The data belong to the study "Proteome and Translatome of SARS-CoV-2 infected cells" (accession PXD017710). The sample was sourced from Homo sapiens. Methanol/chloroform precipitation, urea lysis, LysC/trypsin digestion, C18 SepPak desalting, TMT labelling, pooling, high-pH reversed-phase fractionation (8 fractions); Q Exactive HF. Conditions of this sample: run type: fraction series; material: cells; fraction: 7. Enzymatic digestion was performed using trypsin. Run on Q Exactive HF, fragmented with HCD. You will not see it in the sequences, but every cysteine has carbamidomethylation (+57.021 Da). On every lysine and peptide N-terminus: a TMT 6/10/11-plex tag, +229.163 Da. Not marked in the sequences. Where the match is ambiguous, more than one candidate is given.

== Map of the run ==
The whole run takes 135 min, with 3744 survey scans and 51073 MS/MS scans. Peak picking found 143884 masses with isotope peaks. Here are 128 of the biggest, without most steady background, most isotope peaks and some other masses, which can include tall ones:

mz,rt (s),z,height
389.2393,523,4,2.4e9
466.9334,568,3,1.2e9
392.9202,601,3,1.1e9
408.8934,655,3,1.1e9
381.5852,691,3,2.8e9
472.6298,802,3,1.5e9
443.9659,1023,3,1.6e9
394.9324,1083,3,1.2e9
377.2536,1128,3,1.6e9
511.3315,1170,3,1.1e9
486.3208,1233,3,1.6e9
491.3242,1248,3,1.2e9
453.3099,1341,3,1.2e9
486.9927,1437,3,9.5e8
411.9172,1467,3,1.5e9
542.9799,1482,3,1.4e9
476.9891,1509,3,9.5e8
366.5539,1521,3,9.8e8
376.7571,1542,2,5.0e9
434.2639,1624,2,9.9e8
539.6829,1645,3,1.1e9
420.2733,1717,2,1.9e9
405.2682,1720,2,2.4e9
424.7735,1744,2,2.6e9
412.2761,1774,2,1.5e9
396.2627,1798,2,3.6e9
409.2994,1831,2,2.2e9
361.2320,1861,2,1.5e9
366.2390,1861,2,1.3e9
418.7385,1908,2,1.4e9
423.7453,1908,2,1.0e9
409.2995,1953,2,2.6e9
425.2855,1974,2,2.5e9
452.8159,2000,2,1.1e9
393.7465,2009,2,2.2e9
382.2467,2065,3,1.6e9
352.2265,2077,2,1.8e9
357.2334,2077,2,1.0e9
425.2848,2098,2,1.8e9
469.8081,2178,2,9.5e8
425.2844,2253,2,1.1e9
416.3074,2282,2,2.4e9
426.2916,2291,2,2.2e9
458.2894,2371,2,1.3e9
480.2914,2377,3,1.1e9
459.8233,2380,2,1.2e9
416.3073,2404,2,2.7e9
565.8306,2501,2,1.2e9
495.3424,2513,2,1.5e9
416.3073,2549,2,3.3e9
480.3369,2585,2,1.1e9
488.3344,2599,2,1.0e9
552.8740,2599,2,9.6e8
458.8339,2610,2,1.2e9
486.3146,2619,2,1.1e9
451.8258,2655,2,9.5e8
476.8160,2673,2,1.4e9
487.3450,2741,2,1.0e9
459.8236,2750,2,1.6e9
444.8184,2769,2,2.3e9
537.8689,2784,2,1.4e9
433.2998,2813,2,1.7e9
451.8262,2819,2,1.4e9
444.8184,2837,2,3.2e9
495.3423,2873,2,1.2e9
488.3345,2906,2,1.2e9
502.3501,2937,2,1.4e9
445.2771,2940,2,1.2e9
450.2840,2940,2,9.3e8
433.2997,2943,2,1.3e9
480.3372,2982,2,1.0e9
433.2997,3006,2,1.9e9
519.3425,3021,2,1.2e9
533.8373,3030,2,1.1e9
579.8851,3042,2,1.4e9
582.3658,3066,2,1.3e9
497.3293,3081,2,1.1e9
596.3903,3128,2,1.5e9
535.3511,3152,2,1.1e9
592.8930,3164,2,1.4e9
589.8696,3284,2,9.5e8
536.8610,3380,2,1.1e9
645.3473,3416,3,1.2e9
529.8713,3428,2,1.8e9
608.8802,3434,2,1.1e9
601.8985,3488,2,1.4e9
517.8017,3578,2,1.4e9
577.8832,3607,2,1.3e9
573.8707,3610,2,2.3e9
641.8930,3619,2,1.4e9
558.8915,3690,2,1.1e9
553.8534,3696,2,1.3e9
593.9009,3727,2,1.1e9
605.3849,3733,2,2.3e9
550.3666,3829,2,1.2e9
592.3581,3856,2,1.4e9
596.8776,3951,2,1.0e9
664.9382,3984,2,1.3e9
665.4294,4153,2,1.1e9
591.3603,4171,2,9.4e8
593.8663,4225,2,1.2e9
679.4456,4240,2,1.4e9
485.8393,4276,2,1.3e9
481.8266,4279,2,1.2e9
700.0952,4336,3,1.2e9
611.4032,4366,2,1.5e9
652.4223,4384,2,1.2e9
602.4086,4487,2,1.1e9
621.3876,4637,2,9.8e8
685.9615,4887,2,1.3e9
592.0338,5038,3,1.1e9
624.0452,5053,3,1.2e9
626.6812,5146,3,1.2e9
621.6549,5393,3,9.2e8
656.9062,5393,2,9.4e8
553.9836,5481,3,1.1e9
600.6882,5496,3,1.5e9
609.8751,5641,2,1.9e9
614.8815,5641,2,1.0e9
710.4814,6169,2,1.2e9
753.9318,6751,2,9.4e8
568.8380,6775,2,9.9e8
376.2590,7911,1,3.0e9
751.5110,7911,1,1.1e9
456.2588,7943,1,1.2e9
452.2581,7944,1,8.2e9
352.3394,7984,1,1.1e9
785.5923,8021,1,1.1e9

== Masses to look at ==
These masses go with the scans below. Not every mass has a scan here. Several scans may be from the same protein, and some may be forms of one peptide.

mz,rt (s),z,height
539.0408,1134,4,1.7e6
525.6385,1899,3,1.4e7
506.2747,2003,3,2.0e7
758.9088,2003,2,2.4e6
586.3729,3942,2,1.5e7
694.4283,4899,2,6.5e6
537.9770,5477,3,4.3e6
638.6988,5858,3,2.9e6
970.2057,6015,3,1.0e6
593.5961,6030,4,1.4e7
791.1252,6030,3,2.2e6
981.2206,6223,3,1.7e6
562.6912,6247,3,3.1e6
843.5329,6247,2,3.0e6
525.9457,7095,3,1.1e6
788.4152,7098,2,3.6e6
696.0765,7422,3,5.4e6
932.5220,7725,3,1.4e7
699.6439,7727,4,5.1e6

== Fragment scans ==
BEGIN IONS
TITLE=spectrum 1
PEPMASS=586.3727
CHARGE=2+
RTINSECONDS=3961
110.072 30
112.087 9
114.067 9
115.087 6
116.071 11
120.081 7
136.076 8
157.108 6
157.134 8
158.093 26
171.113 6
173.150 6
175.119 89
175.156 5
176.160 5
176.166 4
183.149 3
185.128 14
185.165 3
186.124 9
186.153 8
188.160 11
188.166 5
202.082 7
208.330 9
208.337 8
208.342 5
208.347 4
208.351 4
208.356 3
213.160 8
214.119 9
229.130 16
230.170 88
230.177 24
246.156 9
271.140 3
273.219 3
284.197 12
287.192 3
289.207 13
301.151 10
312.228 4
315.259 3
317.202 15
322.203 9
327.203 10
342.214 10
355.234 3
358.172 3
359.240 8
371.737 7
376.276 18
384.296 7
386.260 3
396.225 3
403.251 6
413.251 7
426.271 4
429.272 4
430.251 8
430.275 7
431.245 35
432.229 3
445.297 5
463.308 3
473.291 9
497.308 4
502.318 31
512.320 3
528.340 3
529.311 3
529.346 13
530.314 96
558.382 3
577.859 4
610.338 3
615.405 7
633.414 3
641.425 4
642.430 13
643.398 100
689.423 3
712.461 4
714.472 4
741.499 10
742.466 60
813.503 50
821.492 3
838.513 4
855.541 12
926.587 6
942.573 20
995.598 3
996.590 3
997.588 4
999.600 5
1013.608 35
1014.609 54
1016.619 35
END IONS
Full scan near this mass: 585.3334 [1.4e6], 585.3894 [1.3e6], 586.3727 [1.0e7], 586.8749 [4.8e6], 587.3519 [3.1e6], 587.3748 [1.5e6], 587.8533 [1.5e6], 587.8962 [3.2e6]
Match: SNVIVALAR
Assignment confidence: firm
Annotated peaks: 112.087 [imm(R-NH3)] | 157.108 [y1-H2O] | 157.134 [int. AL-CO] | 158.093 [y1-NH3] | 171.113 [int. VA] | 175.119 [y1] | 185.128 [int. AL] | 185.165 [int. VI-CO] | 186.124 [int. NV-CO] | 213.160 [int. VI] | 214.119 [int. NV] | 229.130 [y2-NH3] | 230.170 [whole tag] | 246.156 [y2] | 284.197 [int. IVA] | 289.207 [a1] | 312.228 [int. VIV] | 317.202 [b1] | 327.203 [int. NVI] | 342.214 [y3-NH3] | 355.234 [int. VALA] | 359.240 [y3] | 403.251 [a2] | 413.251 [y4-NH3] | 426.271 [int. NVIV] | 430.275 [y4] | 431.245 [b2] | 502.318 [a3] | 512.320 [y5-NH3] | 529.346 [y5] | 530.314 [b3] | 577.859 [parent-NH3 2+] | 615.405 [a4] | 642.430 [y6] | 643.398 [b4] | 714.472 [a5] | 741.499 [y7] | 742.466 [b5] | 813.503 [b6] | 838.513 [y8-NH3] | 855.541 [y8] | 926.587 [b7]

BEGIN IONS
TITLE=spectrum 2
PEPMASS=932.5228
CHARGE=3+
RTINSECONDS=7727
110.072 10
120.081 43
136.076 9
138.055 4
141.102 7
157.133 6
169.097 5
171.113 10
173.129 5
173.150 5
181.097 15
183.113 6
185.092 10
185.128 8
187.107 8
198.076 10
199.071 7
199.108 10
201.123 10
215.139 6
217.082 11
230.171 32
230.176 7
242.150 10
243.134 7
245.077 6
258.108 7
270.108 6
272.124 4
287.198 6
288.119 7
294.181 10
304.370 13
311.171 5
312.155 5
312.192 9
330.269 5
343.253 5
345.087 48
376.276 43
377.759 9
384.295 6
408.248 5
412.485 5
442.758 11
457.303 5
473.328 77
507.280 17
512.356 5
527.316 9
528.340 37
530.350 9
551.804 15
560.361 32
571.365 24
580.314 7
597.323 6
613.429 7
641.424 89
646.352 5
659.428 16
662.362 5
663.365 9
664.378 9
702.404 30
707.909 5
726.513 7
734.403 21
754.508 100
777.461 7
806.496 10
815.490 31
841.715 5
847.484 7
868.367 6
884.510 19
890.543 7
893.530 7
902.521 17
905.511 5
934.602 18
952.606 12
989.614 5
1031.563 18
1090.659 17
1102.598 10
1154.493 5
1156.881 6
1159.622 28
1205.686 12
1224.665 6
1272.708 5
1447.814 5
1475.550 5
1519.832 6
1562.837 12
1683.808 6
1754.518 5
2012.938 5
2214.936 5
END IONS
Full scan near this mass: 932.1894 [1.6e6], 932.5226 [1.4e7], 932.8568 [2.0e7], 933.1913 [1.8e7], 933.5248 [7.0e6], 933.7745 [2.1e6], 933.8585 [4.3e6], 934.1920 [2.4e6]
Match: LIDMLSEAGLSVIETTSFVSPK
Assignment confidence: firm
Annotated peaks: 120.081 [imm(F)] | 230.171 [whole tag] | 242.150 [int. AGL] | 258.108 [int. EAG] | 270.108 [int. SEA-H2O] | 288.119 [int. SEA] | 343.253 [b1] | 376.276 [y1] | 473.328 [y2] | 560.361 [y3] | 571.365 [b3] | 641.424 [y4-H2O] | 659.428 [y4] | 702.404 [b4] | 806.496 [y5] | 815.490 [b5] | 847.484 [y14 2+] | 884.510 [b6-H2O] | 893.530 [y6] | 902.521 [b6] | 1031.563 [b7] | 1102.598 [b8] | 1159.622 [b9] | 1224.665 [y9] | 1272.708 [b10]

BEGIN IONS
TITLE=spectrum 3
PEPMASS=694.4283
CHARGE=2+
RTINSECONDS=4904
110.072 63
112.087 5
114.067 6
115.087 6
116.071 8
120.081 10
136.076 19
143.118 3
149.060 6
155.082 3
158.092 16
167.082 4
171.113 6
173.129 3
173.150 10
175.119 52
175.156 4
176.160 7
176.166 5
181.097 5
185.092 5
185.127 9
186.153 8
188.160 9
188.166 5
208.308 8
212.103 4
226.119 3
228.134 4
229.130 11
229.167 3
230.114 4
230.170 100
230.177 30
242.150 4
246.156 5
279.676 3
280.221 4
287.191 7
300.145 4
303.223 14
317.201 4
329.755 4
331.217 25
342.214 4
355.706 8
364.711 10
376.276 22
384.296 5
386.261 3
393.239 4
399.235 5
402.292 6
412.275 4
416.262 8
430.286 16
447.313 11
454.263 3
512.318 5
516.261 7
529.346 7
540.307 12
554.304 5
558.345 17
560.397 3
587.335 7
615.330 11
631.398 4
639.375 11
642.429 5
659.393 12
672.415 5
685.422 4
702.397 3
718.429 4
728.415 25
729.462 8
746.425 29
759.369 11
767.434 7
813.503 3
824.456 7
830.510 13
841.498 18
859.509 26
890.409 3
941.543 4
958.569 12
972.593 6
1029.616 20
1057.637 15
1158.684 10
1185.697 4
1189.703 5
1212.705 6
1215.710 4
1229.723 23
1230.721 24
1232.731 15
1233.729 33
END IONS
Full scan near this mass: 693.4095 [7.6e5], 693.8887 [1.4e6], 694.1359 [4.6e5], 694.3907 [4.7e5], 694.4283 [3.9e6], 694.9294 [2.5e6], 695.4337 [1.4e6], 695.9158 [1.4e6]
Match: TVQTSLLGLAR
Assignment confidence: firm
Annotated peaks: 112.087 [imm(R-NH3)] | 158.092 [y1-NH3] | 175.119 [y1] | 229.130 [y2-NH3] | 230.170 [whole tag] | 242.150 [int. GLA] | 246.156 [y2] | 303.223 [a1] | 331.217 [b1] | 342.214 [y3-NH3] | 399.235 [y4-NH3] | 402.292 [a2] | 412.275 [b2-H2O] | 416.262 [y4] | 430.286 [b2] | 512.318 [y5-NH3] | 529.346 [y5] | 558.345 [b3] | 631.398 [a4] | 642.429 [y6] | 659.393 [b4] | 685.422 [parent-H2O 2+] | 718.429 [a5] | 728.415 [b5-H2O] | 729.462 [y7] | 746.425 [b5] | 830.510 [y8] | 841.498 [b6-H2O] | 859.509 [b6] | 941.543 [y9-NH3] | 958.569 [y9] | 972.593 [b7] | 1029.616 [b8] | 1057.637 [y10]

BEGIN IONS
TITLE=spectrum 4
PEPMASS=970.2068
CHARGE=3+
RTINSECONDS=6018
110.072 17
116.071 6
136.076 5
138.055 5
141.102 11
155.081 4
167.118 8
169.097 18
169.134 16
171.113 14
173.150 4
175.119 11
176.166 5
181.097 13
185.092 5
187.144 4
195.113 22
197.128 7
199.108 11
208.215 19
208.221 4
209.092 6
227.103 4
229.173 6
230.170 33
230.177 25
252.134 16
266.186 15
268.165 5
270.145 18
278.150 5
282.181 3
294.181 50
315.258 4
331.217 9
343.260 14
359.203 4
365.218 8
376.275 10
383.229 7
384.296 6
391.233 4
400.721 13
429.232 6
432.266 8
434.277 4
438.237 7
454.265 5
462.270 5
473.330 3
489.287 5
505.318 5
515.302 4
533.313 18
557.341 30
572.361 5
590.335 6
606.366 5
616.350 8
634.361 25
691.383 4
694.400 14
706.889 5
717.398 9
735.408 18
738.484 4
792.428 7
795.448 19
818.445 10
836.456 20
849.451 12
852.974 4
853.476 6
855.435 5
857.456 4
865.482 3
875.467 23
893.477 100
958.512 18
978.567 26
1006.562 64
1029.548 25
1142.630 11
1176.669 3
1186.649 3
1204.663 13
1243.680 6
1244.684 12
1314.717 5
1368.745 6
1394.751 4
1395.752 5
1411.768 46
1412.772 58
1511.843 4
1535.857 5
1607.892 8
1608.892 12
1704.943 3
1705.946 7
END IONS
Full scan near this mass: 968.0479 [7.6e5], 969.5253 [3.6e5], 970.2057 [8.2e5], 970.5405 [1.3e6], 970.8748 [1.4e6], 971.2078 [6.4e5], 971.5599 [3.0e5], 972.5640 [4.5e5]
Match: TTTTTTGLPTPPVPATLAYTHPALTR
Assignment confidence: firm
Annotated peaks: 110.072 [imm(H)] | 136.076 [imm(Y)] | 141.102 [int. PA-CO] | 167.118 [int. PP-CO] | 169.097 [int. PA] | 169.134 [int. PV-CO] | 171.113 [int. GL] | 175.119 [y1] | 181.097 [int. PT-H2O] | 195.113 [int. PP] | 197.128 [int. PV] | 199.108 [int. PT] | 230.170 [whole tag] | 252.134 [int. PAT-H2O] | 268.165 [int. GLP] | 270.145 [int. PAT] | 282.181 [int. PAL] | 294.181 [int. PPV] | 331.217 [b1] | 365.218 [int. PVPA] | 383.229 [int. PATL] | 391.233 [int. PPVP] | 432.266 [b2] | 454.265 [int. PATLA] | 462.270 [int. PPVPA] | 505.318 [a3] | 515.302 [b3-H2O] | 533.313 [b3] | 557.341 [y5] | 606.366 [a4] | 616.350 [b4-H2O] | 634.361 [b4] | 694.400 [y6] | 717.398 [b5-H2O] | 735.408 [b5] | 795.448 [y7] | 818.445 [b6-H2O] | 836.456 [b6] | 852.974 [y16 2+] | 853.476 [y16 2+ M+1] | 865.482 [a7] | 875.467 [b7-H2O] | 893.477 [b7] | 958.512 [y8] | 978.567 [a8] | 1006.562 [b8] | 1029.548 [y9] | 1142.630 [y10] | 1176.669 [a10] | 1186.649 [b10-H2O] | 1204.663 [b10] | 1243.680 [y11] | 1314.717 [y12] | 1394.751 [y13-NH3] | 1395.752 [y13-NH3 M+1] | 1411.768 [y13] | 1412.772 [y13 M+1] | 1607.892 [y15] | 1608.892 [y15 M+1] | 1704.943 [y16] | 1705.946 [y16 M+1]

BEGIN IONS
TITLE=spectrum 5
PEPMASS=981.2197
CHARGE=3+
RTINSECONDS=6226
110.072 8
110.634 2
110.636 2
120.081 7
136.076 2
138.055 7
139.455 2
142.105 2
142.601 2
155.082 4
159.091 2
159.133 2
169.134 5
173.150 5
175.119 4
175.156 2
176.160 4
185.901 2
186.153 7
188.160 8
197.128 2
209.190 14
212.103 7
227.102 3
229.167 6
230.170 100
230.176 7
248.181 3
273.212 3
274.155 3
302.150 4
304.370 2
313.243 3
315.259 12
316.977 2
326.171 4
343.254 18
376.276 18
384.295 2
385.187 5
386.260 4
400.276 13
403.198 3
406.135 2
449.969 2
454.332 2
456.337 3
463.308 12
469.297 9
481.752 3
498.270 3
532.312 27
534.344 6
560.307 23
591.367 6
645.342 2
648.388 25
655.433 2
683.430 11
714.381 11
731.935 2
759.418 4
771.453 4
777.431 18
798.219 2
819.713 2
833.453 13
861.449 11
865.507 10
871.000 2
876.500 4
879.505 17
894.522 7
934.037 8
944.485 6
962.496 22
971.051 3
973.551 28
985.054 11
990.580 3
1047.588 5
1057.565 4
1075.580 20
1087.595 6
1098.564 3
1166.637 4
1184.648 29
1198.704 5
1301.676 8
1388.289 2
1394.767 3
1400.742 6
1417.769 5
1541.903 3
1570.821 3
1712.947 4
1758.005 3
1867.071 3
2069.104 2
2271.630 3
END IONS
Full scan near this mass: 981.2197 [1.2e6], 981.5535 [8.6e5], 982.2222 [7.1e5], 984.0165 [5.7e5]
Match: LGCPGFTLPEVKPNPVEGGASK
Assignment confidence: firm
Annotated peaks: 120.081 [imm(F)] | 155.082 [int. PG] | 169.134 [int. PV-CO] | 197.128 [int. PV] | 212.103 [int. PN] | 227.102 [int. PE] | 230.170 [whole tag] | 302.150 [int. PGF] | 315.259 [a1] | 326.171 [int. PEV] | 343.254 [b1] | 376.276 [y1] | 400.276 [b2] | 403.198 [int. PGFT] | 463.308 [y2] | 532.312 [a3] | 534.344 [y3] | 560.307 [b3] | 591.367 [y4] | 648.388 [y5] | 683.430 [int. PEVK] | 714.381 [b5] | 759.418 [y6-H2O] | 771.453 [y11 2+] | 777.431 [y6] | 833.453 [a6] | 861.449 [b6] | 876.500 [y7] | 879.505 [b12 2+] | 894.522 [int. PEVKPN] | 934.037 [y14 2+] | 944.485 [b7-H2O] | 962.496 [b7] | 973.551 [y8] | 985.054 [b14 2+] | 990.580 [y15 2+] | 1047.588 [a8] | 1057.565 [b8-H2O] | 1075.580 [b8] | 1087.595 [y9] | 1166.637 [y10-H2O] | 1184.648 [y10] | 1301.676 [b10] | 1400.742 [b11] | 1541.903 [y11] | 1758.005 [b12] | 1867.071 [y14]

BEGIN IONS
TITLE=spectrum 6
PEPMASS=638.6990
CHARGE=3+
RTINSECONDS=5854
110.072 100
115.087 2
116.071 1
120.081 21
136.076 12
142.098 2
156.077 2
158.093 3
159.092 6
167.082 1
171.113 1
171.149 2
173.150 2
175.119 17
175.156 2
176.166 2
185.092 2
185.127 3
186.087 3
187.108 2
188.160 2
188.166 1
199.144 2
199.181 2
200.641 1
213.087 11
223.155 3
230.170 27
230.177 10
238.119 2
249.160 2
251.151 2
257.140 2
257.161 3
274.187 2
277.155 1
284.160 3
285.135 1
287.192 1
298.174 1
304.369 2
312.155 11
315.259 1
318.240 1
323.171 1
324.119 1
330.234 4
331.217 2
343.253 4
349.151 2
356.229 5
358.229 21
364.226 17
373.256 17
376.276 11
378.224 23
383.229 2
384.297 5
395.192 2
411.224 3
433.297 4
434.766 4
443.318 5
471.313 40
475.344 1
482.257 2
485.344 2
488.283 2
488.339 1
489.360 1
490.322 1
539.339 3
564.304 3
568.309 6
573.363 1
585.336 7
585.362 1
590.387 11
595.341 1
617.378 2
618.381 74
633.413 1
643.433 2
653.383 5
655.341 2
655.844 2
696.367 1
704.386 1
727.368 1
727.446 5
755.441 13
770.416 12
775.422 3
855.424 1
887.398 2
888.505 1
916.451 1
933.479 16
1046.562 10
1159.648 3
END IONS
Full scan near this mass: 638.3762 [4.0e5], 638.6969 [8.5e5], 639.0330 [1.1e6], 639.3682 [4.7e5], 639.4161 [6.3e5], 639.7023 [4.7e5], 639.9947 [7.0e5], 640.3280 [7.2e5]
Match: QLFHLIYGQPDVVR
Assignment confidence: firm
Annotated peaks: 110.072 [imm(H)] | 120.081 [imm(F)] | 136.076 [imm(Y)] | 158.093 [y1-NH3] | 171.149 [int. VV-CO] | 175.119 [y1] | 185.092 [int. PD-CO] | 186.087 [int. GQ] | 199.144 [int. VV] | 213.087 [int. PD] | 223.155 [int. HL-CO] | 230.170 [whole tag] | 249.160 [int. IY-CO] | 251.151 [int. HL] | 257.140 [int. FH-CO] | 257.161 [y2-NH3] | 274.187 [y2] | 277.155 [int. IY] | 285.135 [int. FH] | 312.155 [int. PDV] | 330.234 [a1] | 349.151 [int. YGQ] | 356.229 [y3-NH3] | 358.229 [b1] | 373.256 [y3] | 378.224 [b4 2+] | 411.224 [int. PDVV] | 434.766 [b5 2+] | 443.318 [a2] | 471.313 [b2] | 488.283 [y4] | 568.309 [y5-NH3] | 585.336 [y5] | 590.387 [a3] | 618.381 [b3] | 696.367 [y6-NH3] | 727.446 [a4] | 755.441 [b4] | 770.416 [y7] | 916.451 [y8-NH3] | 933.479 [y8] | 1046.562 [y9] | 1159.648 [y10]

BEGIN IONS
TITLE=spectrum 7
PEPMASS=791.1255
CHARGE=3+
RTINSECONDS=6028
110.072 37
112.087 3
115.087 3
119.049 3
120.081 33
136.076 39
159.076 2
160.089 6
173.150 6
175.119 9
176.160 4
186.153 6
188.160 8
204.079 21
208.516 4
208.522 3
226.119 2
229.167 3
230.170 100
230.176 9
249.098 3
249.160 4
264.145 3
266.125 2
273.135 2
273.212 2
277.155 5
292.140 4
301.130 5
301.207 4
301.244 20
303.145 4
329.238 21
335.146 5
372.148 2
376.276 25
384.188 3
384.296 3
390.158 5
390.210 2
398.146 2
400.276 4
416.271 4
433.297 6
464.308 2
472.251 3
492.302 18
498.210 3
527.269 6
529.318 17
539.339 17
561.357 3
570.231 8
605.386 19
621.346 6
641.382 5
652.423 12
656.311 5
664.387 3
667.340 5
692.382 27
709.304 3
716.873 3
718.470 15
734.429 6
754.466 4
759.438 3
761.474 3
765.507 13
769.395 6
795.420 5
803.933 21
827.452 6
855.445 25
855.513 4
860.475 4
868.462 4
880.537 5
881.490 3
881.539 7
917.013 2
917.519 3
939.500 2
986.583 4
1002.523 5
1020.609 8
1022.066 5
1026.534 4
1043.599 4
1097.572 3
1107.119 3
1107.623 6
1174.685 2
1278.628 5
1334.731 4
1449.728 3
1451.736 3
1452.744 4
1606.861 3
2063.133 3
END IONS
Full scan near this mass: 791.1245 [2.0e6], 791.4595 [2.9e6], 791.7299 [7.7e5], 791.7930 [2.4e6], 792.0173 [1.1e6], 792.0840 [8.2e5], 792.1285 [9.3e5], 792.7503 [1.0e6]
Match: VYLLYRPGHYDILYK
Assignment confidence: firm
Annotated peaks: 110.072 [imm(H)] | 112.087 [imm(R-NH3)] | 136.076 [imm(Y)] | 230.170 [whole tag] | 292.140 [int. PGH] | 301.244 [a1] | 329.238 [b1] | 376.276 [y1] | 464.308 [a2] | 492.302 [b2] | 539.339 [y2] | 570.231 [int. PGHYD] | 605.386 [b3] | 652.423 [y3] | 718.470 [b4] | 765.507 [y4] | 795.420 [b11-NH3 2+] | 803.933 [b11 2+] | 827.452 [y11 2+] | 860.475 [b12 2+] | 880.537 [y5] | 881.539 [b5] | 917.013 [b13 2+] | 917.519 [b13 2+ M+1] | 1020.609 [b6-NH3] | 1022.066 [y14 2+] | 1043.599 [y6] | 1174.685 [b8-NH3] | 1334.731 [y9] | 1606.861 [b11]

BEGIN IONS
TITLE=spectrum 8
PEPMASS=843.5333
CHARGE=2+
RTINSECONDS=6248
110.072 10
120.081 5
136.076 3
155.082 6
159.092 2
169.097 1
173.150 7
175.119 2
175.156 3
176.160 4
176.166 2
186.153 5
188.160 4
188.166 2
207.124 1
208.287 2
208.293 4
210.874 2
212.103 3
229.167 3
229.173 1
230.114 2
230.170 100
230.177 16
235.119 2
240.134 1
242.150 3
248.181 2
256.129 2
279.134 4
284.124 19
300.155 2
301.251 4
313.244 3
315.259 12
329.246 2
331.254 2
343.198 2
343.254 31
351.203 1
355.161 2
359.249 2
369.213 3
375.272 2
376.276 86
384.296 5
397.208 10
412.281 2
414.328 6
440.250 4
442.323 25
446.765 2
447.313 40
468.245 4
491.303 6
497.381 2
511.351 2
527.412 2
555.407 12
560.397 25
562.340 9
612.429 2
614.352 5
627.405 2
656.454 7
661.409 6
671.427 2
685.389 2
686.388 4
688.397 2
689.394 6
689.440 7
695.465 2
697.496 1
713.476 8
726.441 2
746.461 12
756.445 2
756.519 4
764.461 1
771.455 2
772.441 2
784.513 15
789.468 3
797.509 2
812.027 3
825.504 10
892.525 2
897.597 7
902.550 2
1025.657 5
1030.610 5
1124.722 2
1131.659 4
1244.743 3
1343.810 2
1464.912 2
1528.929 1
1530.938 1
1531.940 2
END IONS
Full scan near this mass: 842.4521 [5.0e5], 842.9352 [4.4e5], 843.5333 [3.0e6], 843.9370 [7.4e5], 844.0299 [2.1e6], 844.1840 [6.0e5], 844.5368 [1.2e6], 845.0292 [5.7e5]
Match: LVLTGAIQVADK
Assignment confidence: firm
Annotated peaks: 212.103 [int. TGA-H2O] | 230.114 [int. TGA] | 230.170 [whole tag] | 242.150 [int. GAI] | 315.259 [a1] | 343.198 [int. LTGA] | 343.254 [b1] | 359.249 [y1-NH3] | 376.276 [y1] | 414.328 [a2] | 442.323 [b2] | 491.303 [y2] | 527.412 [a3] | 555.407 [b3] | 562.340 [y3] | 656.454 [b4] | 661.409 [y4] | 695.465 [b5-H2O] | 713.476 [b5] | 756.519 [a6] | 771.455 [y5-H2O] | 772.441 [y5-NH3] | 784.513 [b6] | 789.468 [y5] | 897.597 [b7] | 902.550 [y6] | 1025.657 [b8] | 1030.610 [y8] | 1124.722 [b9] | 1131.659 [y9] | 1244.743 [y10] | 1343.810 [y11]

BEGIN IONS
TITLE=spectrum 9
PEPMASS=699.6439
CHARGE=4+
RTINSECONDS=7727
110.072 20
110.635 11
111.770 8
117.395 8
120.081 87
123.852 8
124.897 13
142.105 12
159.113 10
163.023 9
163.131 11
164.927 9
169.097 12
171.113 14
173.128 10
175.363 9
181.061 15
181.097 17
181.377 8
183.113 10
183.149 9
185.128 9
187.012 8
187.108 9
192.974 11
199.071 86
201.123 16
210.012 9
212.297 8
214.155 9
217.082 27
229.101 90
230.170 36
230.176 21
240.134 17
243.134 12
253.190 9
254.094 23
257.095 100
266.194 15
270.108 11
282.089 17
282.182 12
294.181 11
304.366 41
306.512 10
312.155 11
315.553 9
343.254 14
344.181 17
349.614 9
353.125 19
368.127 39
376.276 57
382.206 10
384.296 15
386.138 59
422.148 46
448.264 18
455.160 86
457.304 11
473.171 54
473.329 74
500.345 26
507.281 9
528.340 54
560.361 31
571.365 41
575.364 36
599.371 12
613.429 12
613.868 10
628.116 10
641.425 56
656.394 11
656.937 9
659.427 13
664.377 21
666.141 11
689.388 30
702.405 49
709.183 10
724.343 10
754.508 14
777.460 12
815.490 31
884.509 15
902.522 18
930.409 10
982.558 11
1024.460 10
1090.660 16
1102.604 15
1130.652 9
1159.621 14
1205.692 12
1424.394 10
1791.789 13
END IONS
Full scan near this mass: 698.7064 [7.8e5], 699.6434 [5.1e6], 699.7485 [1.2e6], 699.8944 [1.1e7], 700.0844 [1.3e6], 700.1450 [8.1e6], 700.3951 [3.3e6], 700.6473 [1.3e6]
Same neutral mass as scan 2, at another charge and at about the same time. Shared peaks include that scan's b5, b6, b8, b9, y1, y2, y3 and y4.
Match: LIDMLSEAGLSVIETTSFVSPK
Assignment confidence: firm
Annotated peaks: 120.081 [imm(F)] | 230.170 [whole tag] | 343.254 [b1] | 344.181 [int. IET] | 376.276 [y1] | 473.329 [y2] | 560.361 [y3] | 571.365 [b3] | 659.427 [y4] | 702.405 [b4] | 815.490 [b5] | 884.509 [b6-H2O] | 902.522 [b6] | 1102.604 [b8] | 1159.621 [b9]

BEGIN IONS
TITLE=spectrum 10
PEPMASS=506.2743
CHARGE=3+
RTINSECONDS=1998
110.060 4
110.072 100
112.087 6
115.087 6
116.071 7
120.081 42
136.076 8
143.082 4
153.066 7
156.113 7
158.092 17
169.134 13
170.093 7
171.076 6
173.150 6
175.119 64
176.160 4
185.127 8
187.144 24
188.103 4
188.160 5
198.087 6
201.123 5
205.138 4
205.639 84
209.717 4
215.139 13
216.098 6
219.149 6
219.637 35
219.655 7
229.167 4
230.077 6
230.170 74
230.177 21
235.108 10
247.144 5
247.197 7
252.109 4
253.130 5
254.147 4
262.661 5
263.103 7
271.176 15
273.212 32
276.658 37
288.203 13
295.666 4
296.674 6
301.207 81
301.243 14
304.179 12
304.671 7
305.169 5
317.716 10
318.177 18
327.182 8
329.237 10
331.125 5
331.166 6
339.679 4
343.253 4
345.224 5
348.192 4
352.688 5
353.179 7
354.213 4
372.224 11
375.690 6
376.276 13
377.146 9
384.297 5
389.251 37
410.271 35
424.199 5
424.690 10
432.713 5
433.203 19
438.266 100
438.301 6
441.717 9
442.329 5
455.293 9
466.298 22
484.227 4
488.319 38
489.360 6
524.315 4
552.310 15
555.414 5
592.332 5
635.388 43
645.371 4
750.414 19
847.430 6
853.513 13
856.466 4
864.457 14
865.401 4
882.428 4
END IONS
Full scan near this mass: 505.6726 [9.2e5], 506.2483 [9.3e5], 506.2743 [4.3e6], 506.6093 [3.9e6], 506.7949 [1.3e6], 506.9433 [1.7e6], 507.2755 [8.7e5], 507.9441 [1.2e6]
Match: AHNTNDFVTLR
Assignment confidence: firm
Annotated peaks: 110.072 [imm(H)] | 112.087 [imm(R-NH3)] | 120.081 [imm(F)] | 158.092 [y1-NH3] | 175.119 [y1] | 187.144 [int. TL-CO] | 188.103 [int. NT-CO] | 198.087 [int. NT-H2O] | 201.123 [int. VT] | 215.139 [int. TL] | 216.098 [int. NT] | 219.149 [int. FV-CO] | 219.637 [b2 2+] | 230.077 [int. ND] | 230.170 [whole tag] | 235.108 [int. DF-CO] | 247.144 [int. FV] | 252.109 [int. HN] | 263.103 [int. DF] | 271.176 [y2-NH3] | 273.212 [a1] | 276.658 [b3 2+] | 288.203 [y2] | 301.207 [b1] | 318.177 [b4-H2O 2+] | 327.182 [b4 2+] | 331.125 [int. TND] | 348.192 [int. FVT] | 372.224 [y3-NH3] | 375.690 [b5-NH3 2+] | 377.146 [int. NDF] | 389.251 [y3] | 410.271 [a2] | 432.713 [b6-H2O 2+] | 433.203 [b6-NH3 2+] | 438.266 [b2] | 441.717 [b6 2+] | 488.319 [y4] | 524.315 [a3] | 552.310 [b3] | 635.388 [y5] | 750.414 [y6] | 847.430 [y7-NH3] | 864.457 [y7] | 865.401 [b6-NH3] | 882.428 [b6]

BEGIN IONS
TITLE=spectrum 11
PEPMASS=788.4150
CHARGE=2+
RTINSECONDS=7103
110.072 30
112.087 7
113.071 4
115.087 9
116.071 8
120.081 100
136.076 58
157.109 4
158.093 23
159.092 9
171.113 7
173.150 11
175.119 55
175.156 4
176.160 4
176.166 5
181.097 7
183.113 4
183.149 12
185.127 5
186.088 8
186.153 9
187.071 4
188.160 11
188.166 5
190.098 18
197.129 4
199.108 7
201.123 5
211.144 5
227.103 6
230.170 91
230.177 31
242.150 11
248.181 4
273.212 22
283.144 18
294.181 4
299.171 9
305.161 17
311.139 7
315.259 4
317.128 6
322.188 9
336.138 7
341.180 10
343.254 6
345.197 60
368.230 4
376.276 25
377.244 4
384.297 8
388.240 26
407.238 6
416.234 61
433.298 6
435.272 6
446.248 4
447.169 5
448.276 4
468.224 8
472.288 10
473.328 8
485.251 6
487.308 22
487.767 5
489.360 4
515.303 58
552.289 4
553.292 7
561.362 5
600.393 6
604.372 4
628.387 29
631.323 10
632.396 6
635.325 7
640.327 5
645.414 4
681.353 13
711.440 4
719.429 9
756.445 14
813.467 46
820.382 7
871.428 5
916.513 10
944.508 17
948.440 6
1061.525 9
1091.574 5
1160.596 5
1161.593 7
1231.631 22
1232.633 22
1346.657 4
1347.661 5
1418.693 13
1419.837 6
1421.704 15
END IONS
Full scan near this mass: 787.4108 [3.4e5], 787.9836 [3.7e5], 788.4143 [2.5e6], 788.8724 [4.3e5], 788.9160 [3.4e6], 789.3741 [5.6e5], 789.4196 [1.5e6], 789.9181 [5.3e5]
Match: DAVLQGMFYFR
Assignment confidence: firm
Annotated peaks: 112.087 [imm(R-NH3)] | 120.081 [imm(F)] | 136.076 [imm(Y)] | 157.109 [y1-H2O] | 158.093 [y1-NH3] | 171.113 [int. AV] | 175.119 [y1] | 186.088 [int. QG] | 230.170 [whole tag] | 242.150 [int. LQ] | 283.144 [int. FY-CO] | 299.171 [int. LQG] | 305.161 [y2-NH3] | 311.139 [int. FY] | 317.128 [int. QGM] | 322.188 [y2] | 336.138 [int. GMF] | 345.197 [b1] | 388.240 [a2] | 416.234 [b2] | 468.224 [y3-NH3] | 485.251 [y3] | 487.308 [a3] | 515.303 [b3] | 600.393 [a4] | 628.387 [b4] | 756.445 [b5] | 813.467 [b6] | 820.382 [y6] | 916.513 [a7] | 944.508 [b7] | 948.440 [y7] | 1061.525 [y8] | 1091.574 [b8] | 1160.596 [y9] | 1231.631 [y10] | 1232.633 [y10 M+1]

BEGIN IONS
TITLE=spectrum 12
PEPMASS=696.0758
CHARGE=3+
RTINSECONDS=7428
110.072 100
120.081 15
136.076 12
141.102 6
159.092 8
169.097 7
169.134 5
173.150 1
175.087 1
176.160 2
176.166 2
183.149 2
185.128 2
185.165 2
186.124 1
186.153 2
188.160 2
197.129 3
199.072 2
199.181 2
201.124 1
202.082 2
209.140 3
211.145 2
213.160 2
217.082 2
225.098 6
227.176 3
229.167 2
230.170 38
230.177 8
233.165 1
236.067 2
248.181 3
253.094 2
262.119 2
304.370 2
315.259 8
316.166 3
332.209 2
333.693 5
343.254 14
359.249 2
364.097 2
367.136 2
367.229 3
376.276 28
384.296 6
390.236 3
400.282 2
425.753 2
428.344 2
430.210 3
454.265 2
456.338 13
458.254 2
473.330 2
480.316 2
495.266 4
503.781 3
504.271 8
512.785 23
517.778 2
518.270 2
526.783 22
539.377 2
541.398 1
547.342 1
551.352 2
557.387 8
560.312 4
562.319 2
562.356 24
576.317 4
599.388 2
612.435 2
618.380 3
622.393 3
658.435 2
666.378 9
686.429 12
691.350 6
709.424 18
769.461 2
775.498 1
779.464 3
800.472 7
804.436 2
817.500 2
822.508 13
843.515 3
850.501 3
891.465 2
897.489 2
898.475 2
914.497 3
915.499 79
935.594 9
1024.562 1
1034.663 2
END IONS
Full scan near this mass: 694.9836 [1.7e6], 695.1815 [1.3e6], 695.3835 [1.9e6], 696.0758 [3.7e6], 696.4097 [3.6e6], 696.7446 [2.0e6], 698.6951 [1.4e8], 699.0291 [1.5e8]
Match: IITENDHVLLFWK
Assignment confidence: firm
Annotated peaks: 110.072 [imm(H)] | 120.081 [imm(F)] | 159.092 [imm(W)] | 185.165 [int. VL-CO] | 199.181 [int. LL-CO] | 213.160 [int. VL] | 225.098 [int. DH-CO] | 227.176 [int. LL] | 230.170 [whole tag] | 253.094 [int. DH] | 315.259 [a1] | 343.254 [b1] | 359.249 [y1-NH3] | 367.136 [int. NDH] | 376.276 [y1] | 428.344 [a2] | 456.338 [b2] | 517.778 [b7-H2O 2+] | 518.270 [b7-NH3 2+] | 526.783 [b7 2+] | 539.377 [b3-H2O] | 557.387 [b3] | 562.356 [y2] | 576.317 [b8 2+] | 658.435 [a4] | 686.429 [b4] | 709.424 [y3] | 800.472 [b5] | 822.508 [y4] | 897.489 [b6-H2O] | 898.475 [b6-NH3] | 915.499 [b6] | 935.594 [y5] | 1034.663 [y6]

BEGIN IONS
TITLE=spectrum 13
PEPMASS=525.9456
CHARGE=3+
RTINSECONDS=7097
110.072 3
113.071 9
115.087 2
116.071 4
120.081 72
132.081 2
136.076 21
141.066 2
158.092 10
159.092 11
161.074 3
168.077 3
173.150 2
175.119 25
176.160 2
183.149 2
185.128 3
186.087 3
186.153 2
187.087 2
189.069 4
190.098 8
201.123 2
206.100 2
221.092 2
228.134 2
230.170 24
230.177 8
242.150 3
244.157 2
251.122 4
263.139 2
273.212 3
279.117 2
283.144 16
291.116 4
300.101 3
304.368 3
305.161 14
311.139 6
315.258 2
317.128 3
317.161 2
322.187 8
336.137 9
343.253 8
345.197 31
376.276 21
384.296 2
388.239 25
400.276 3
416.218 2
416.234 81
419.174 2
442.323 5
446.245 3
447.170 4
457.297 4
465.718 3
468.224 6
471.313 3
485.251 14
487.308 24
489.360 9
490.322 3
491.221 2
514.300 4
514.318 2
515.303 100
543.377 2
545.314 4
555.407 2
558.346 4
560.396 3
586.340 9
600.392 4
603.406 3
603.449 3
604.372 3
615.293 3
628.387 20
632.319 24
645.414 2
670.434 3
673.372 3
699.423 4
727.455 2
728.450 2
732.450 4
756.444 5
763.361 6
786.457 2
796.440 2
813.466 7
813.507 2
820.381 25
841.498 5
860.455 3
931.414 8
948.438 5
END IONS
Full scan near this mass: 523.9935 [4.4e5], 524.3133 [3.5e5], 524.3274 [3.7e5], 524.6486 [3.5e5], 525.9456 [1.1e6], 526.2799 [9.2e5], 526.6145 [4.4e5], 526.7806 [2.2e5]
The same neutral mass as scan 11, at another charge and at about the same time. Shared peaks include that scan's b4, b5, b6, y1, y2, y3, y6 and y7.
Match: DAVLQGMFYFR
Assignment confidence: firm
Annotated peaks: 120.081 [imm(F)] | 136.076 [imm(Y)] | 158.092 [y1-NH3] | 161.074 [int. GM-CO] | 175.119 [y1] | 186.087 [int. QG] | 189.069 [int. GM] | 230.170 [whole tag] | 242.150 [int. LQ] | 251.122 [int. MF-CO] | 279.117 [int. MF] | 283.144 [int. FY-CO] | 305.161 [y2-NH3] | 311.139 [int. FY] | 317.128 [int. QGM] | 322.187 [y2] | 336.137 [int. GMF] | 345.197 [b1] | 388.239 [a2] | 416.234 [b2] | 468.224 [y3-NH3] | 485.251 [y3] | 487.308 [a3] | 515.303 [b3] | 600.392 [a4] | 615.293 [y4-NH3] | 628.387 [b4] | 632.319 [y4] | 728.450 [a5] | 756.444 [b5] | 763.361 [y5] | 796.440 [b6-NH3] | 813.466 [b6] | 820.381 [y6] | 931.414 [y7-NH3] | 948.438 [y7]

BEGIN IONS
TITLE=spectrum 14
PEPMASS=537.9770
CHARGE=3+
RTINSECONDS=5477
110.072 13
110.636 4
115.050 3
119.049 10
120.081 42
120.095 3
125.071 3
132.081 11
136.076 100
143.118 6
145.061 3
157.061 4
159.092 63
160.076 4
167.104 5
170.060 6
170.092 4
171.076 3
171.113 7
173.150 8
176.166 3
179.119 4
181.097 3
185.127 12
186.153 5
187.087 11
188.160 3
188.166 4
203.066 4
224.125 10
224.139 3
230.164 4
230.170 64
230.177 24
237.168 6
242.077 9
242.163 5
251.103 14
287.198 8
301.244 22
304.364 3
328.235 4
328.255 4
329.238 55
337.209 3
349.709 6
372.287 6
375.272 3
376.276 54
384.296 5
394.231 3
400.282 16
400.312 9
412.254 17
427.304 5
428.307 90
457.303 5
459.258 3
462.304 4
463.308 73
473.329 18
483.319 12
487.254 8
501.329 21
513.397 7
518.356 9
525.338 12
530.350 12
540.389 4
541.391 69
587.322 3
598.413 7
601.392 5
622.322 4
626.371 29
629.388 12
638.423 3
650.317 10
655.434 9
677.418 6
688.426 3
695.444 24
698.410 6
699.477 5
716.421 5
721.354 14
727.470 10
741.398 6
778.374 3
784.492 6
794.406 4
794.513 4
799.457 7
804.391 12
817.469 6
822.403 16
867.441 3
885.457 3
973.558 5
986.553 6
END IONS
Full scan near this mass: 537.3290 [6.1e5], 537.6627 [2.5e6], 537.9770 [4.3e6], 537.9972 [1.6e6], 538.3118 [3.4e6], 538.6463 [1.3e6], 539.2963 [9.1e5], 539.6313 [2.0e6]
Match: VVLWGSDYSK
Assignment confidence: firm
Annotated peaks: 136.076 [imm(Y)] | 145.061 [int. GS] | 159.092 [imm(W)] | 203.066 [int. SD] | 230.170 [whole tag] | 251.103 [int. YS] | 301.244 [a1] | 329.238 [b1] | 376.276 [y1] | 400.312 [a2] | 428.307 [b2] | 463.308 [y2] | 513.397 [a3] | 541.391 [b3] | 626.371 [y3] | 699.477 [a4] | 727.470 [b4] | 741.398 [y4] | 784.492 [b5] | 867.441 [y6-H2O] | 885.457 [y6] | 986.553 [b7]

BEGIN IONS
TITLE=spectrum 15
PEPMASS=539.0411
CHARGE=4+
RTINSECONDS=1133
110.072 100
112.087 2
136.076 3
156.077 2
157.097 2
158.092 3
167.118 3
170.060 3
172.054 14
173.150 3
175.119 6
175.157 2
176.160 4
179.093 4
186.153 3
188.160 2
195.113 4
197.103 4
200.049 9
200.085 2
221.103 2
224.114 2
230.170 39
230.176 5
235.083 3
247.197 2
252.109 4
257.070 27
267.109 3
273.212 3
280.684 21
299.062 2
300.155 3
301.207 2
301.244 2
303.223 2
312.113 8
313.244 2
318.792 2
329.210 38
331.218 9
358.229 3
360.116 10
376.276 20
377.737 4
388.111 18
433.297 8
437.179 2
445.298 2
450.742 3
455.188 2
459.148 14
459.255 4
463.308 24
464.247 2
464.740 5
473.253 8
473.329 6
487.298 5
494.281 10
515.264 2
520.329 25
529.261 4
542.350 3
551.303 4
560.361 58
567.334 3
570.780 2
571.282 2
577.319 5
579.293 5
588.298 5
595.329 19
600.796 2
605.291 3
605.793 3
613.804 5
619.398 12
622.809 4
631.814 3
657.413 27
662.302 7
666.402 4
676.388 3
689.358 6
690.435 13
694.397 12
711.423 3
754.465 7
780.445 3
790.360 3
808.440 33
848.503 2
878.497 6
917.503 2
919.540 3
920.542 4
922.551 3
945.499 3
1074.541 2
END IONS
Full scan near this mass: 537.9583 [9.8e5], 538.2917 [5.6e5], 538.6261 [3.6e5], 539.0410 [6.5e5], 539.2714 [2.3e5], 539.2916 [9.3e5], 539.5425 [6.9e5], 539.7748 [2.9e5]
Match: TYTVNHETSHPPPSK
Assignment confidence: firm
Annotated peaks: 110.072 [imm(H)] | 136.076 [imm(Y)] | 167.118 [int. PP-CO] | 195.113 [int. PP] | 224.114 [int. NH-CO] | 230.170 [whole tag] | 252.109 [int. NH] | 267.109 [int. HE] | 280.684 [y3 2+] | 303.223 [a1] | 329.210 [y4 2+] | 331.218 [b1] | 376.276 [y1] | 377.737 [y5 2+] | 445.298 [y2-H2O] | 455.188 [int. HETS] | 463.308 [y2] | 464.247 [b6-H2O 2+] | 464.740 [b6-NH3 2+] | 473.253 [b6 2+] | 494.281 [b2] | 529.261 [b7-NH3 2+] | 542.350 [y3-H2O] | 560.361 [y3] | 567.334 [a3] | 577.319 [b3-H2O] | 579.293 [b8-H2O 2+] | 588.298 [b8 2+] | 595.329 [b3] | 622.809 [b9-H2O 2+] | 631.814 [b9 2+] | 657.413 [y4] | 666.402 [a4] | 676.388 [b4-H2O] | 694.397 [b4] | 754.465 [y5] | 780.445 [a5] | 808.440 [b5] | 917.503 [a6] | 945.499 [b6] | 1074.541 [b7]

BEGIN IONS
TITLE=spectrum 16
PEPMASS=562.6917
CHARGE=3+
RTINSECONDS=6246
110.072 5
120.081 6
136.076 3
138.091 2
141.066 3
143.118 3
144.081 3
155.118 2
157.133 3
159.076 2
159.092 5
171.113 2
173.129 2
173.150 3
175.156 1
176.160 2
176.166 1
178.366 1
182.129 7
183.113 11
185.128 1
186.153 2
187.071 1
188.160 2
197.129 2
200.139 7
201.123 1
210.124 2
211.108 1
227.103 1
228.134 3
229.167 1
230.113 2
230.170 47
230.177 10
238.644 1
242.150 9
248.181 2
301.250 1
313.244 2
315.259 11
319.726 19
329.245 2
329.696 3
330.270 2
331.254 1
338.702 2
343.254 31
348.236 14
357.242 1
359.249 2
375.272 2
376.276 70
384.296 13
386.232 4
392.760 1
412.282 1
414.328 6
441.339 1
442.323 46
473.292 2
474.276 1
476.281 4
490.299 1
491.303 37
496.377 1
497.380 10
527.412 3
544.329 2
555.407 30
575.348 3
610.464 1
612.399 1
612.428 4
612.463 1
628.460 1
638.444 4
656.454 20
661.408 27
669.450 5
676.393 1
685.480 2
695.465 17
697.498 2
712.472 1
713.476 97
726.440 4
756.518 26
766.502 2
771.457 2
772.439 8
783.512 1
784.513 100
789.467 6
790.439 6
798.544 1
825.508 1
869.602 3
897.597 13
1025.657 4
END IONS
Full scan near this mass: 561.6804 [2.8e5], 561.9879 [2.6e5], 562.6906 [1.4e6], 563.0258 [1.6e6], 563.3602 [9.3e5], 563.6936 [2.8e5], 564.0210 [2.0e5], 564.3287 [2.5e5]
The same neutral mass as scan 8, in a different charge state and at about the same time. The peaks in common include scan 8's b5, b6, b7, b8, y1, y2, y4 and y5.
Match: LVLTGAIQVADK
Assignment confidence: firm
Annotated peaks: 141.066 [int. TG-H2O] | 143.118 [int. VA-CO] | 157.133 [int. AI-CO] | 159.076 [int. TG] | 171.113 [int. VA] | 185.128 [int. AI] | 187.071 [int. AD] | 200.139 [int. QV-CO] | 228.134 [int. QV] | 230.113 [int. TGA] | 230.170 [whole tag] | 242.150 [int. IQ] | 315.259 [a1] | 343.254 [b1] | 359.249 [y1-NH3] | 376.276 [y1] | 386.232 [y5-H2O 2+] | 414.328 [a2] | 442.323 [b2] | 473.292 [y2-H2O] | 474.276 [y2-NH3] | 491.303 [y2] | 527.412 [a3] | 544.329 [y3-H2O] | 555.407 [b3] | 628.460 [a4] | 638.444 [b4-H2O] | 656.454 [b4] | 661.408 [y4] | 685.480 [a5] | 695.465 [b5-H2O] | 713.476 [b5] | 756.518 [a6] | 766.502 [b6-H2O] | 771.457 [y5-H2O] | 772.439 [y5-NH3] | 784.513 [b6] | 789.467 [y5] | 869.602 [a7] | 897.597 [b7] | 1025.657 [b8]

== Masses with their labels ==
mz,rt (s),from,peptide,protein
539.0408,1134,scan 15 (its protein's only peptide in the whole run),TYTVNHETSHPPPSK,CLMN (rests on one peptide)
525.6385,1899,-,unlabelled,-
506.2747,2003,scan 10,AHNTNDFVTLR,SORL1
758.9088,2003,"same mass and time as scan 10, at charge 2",AHNTNDFVTLR,SORL1
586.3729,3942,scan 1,SNVIVALAR,SORL1
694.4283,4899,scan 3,TVQTSLLGLAR,NBEAL2
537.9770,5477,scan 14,VVLWGSDYSK,EML2
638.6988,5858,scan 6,QLFHLIYGQPDVVR,NBEAL2
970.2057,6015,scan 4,TTTTTTGLPTPPVPATLAYTHPALTR,NBEAL2
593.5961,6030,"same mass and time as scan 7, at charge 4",VYLLYRPGHYDILYK,OTUB1
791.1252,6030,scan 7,VYLLYRPGHYDILYK,OTUB1
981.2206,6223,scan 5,LGCPGFTLPEVKPNPVEGGASK,GCLC
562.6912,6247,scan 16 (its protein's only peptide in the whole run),LVLTGAIQVADK,MTM1 (rests on one peptide)
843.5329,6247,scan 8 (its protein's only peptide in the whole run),LVLTGAIQVADK,MTM1 (rests on one peptide)
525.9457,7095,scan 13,DAVLQGMFYFR,GCLC
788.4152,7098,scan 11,DAVLQGMFYFR,GCLC
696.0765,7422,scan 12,IITENDHVLLFWK,SORL1
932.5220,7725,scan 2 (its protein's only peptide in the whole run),LIDMLSEAGLSVIETTSFVSPK,HMGCL (rests on one peptide)
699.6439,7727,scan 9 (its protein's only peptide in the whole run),LIDMLSEAGLSVIETTSFVSPK,HMGCL (rests on one peptide)

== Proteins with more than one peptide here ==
- Scans 1, 10 and 12: 3 peptides of Sortilin-related receptor (SORL1, Q92673). These scans cover residues 114-122, 1635-1645 and 2032-2044 of its 2214 residues.
- Scans 3, 4 and 6: 3 peptides of Neurobeachin-like protein 2 (NBEAL2, Q6ZNJ1). These scans cover residues 731-756, 1088-1098 and 1263-1276 of its 2754 residues.
- Scans 5, 11 and 13: 2 peptides of Glutamate--cysteine ligase catalytic subunit (GCLC, P48506). These scans cover residues 150-171 and 477-487 of its 637 residues.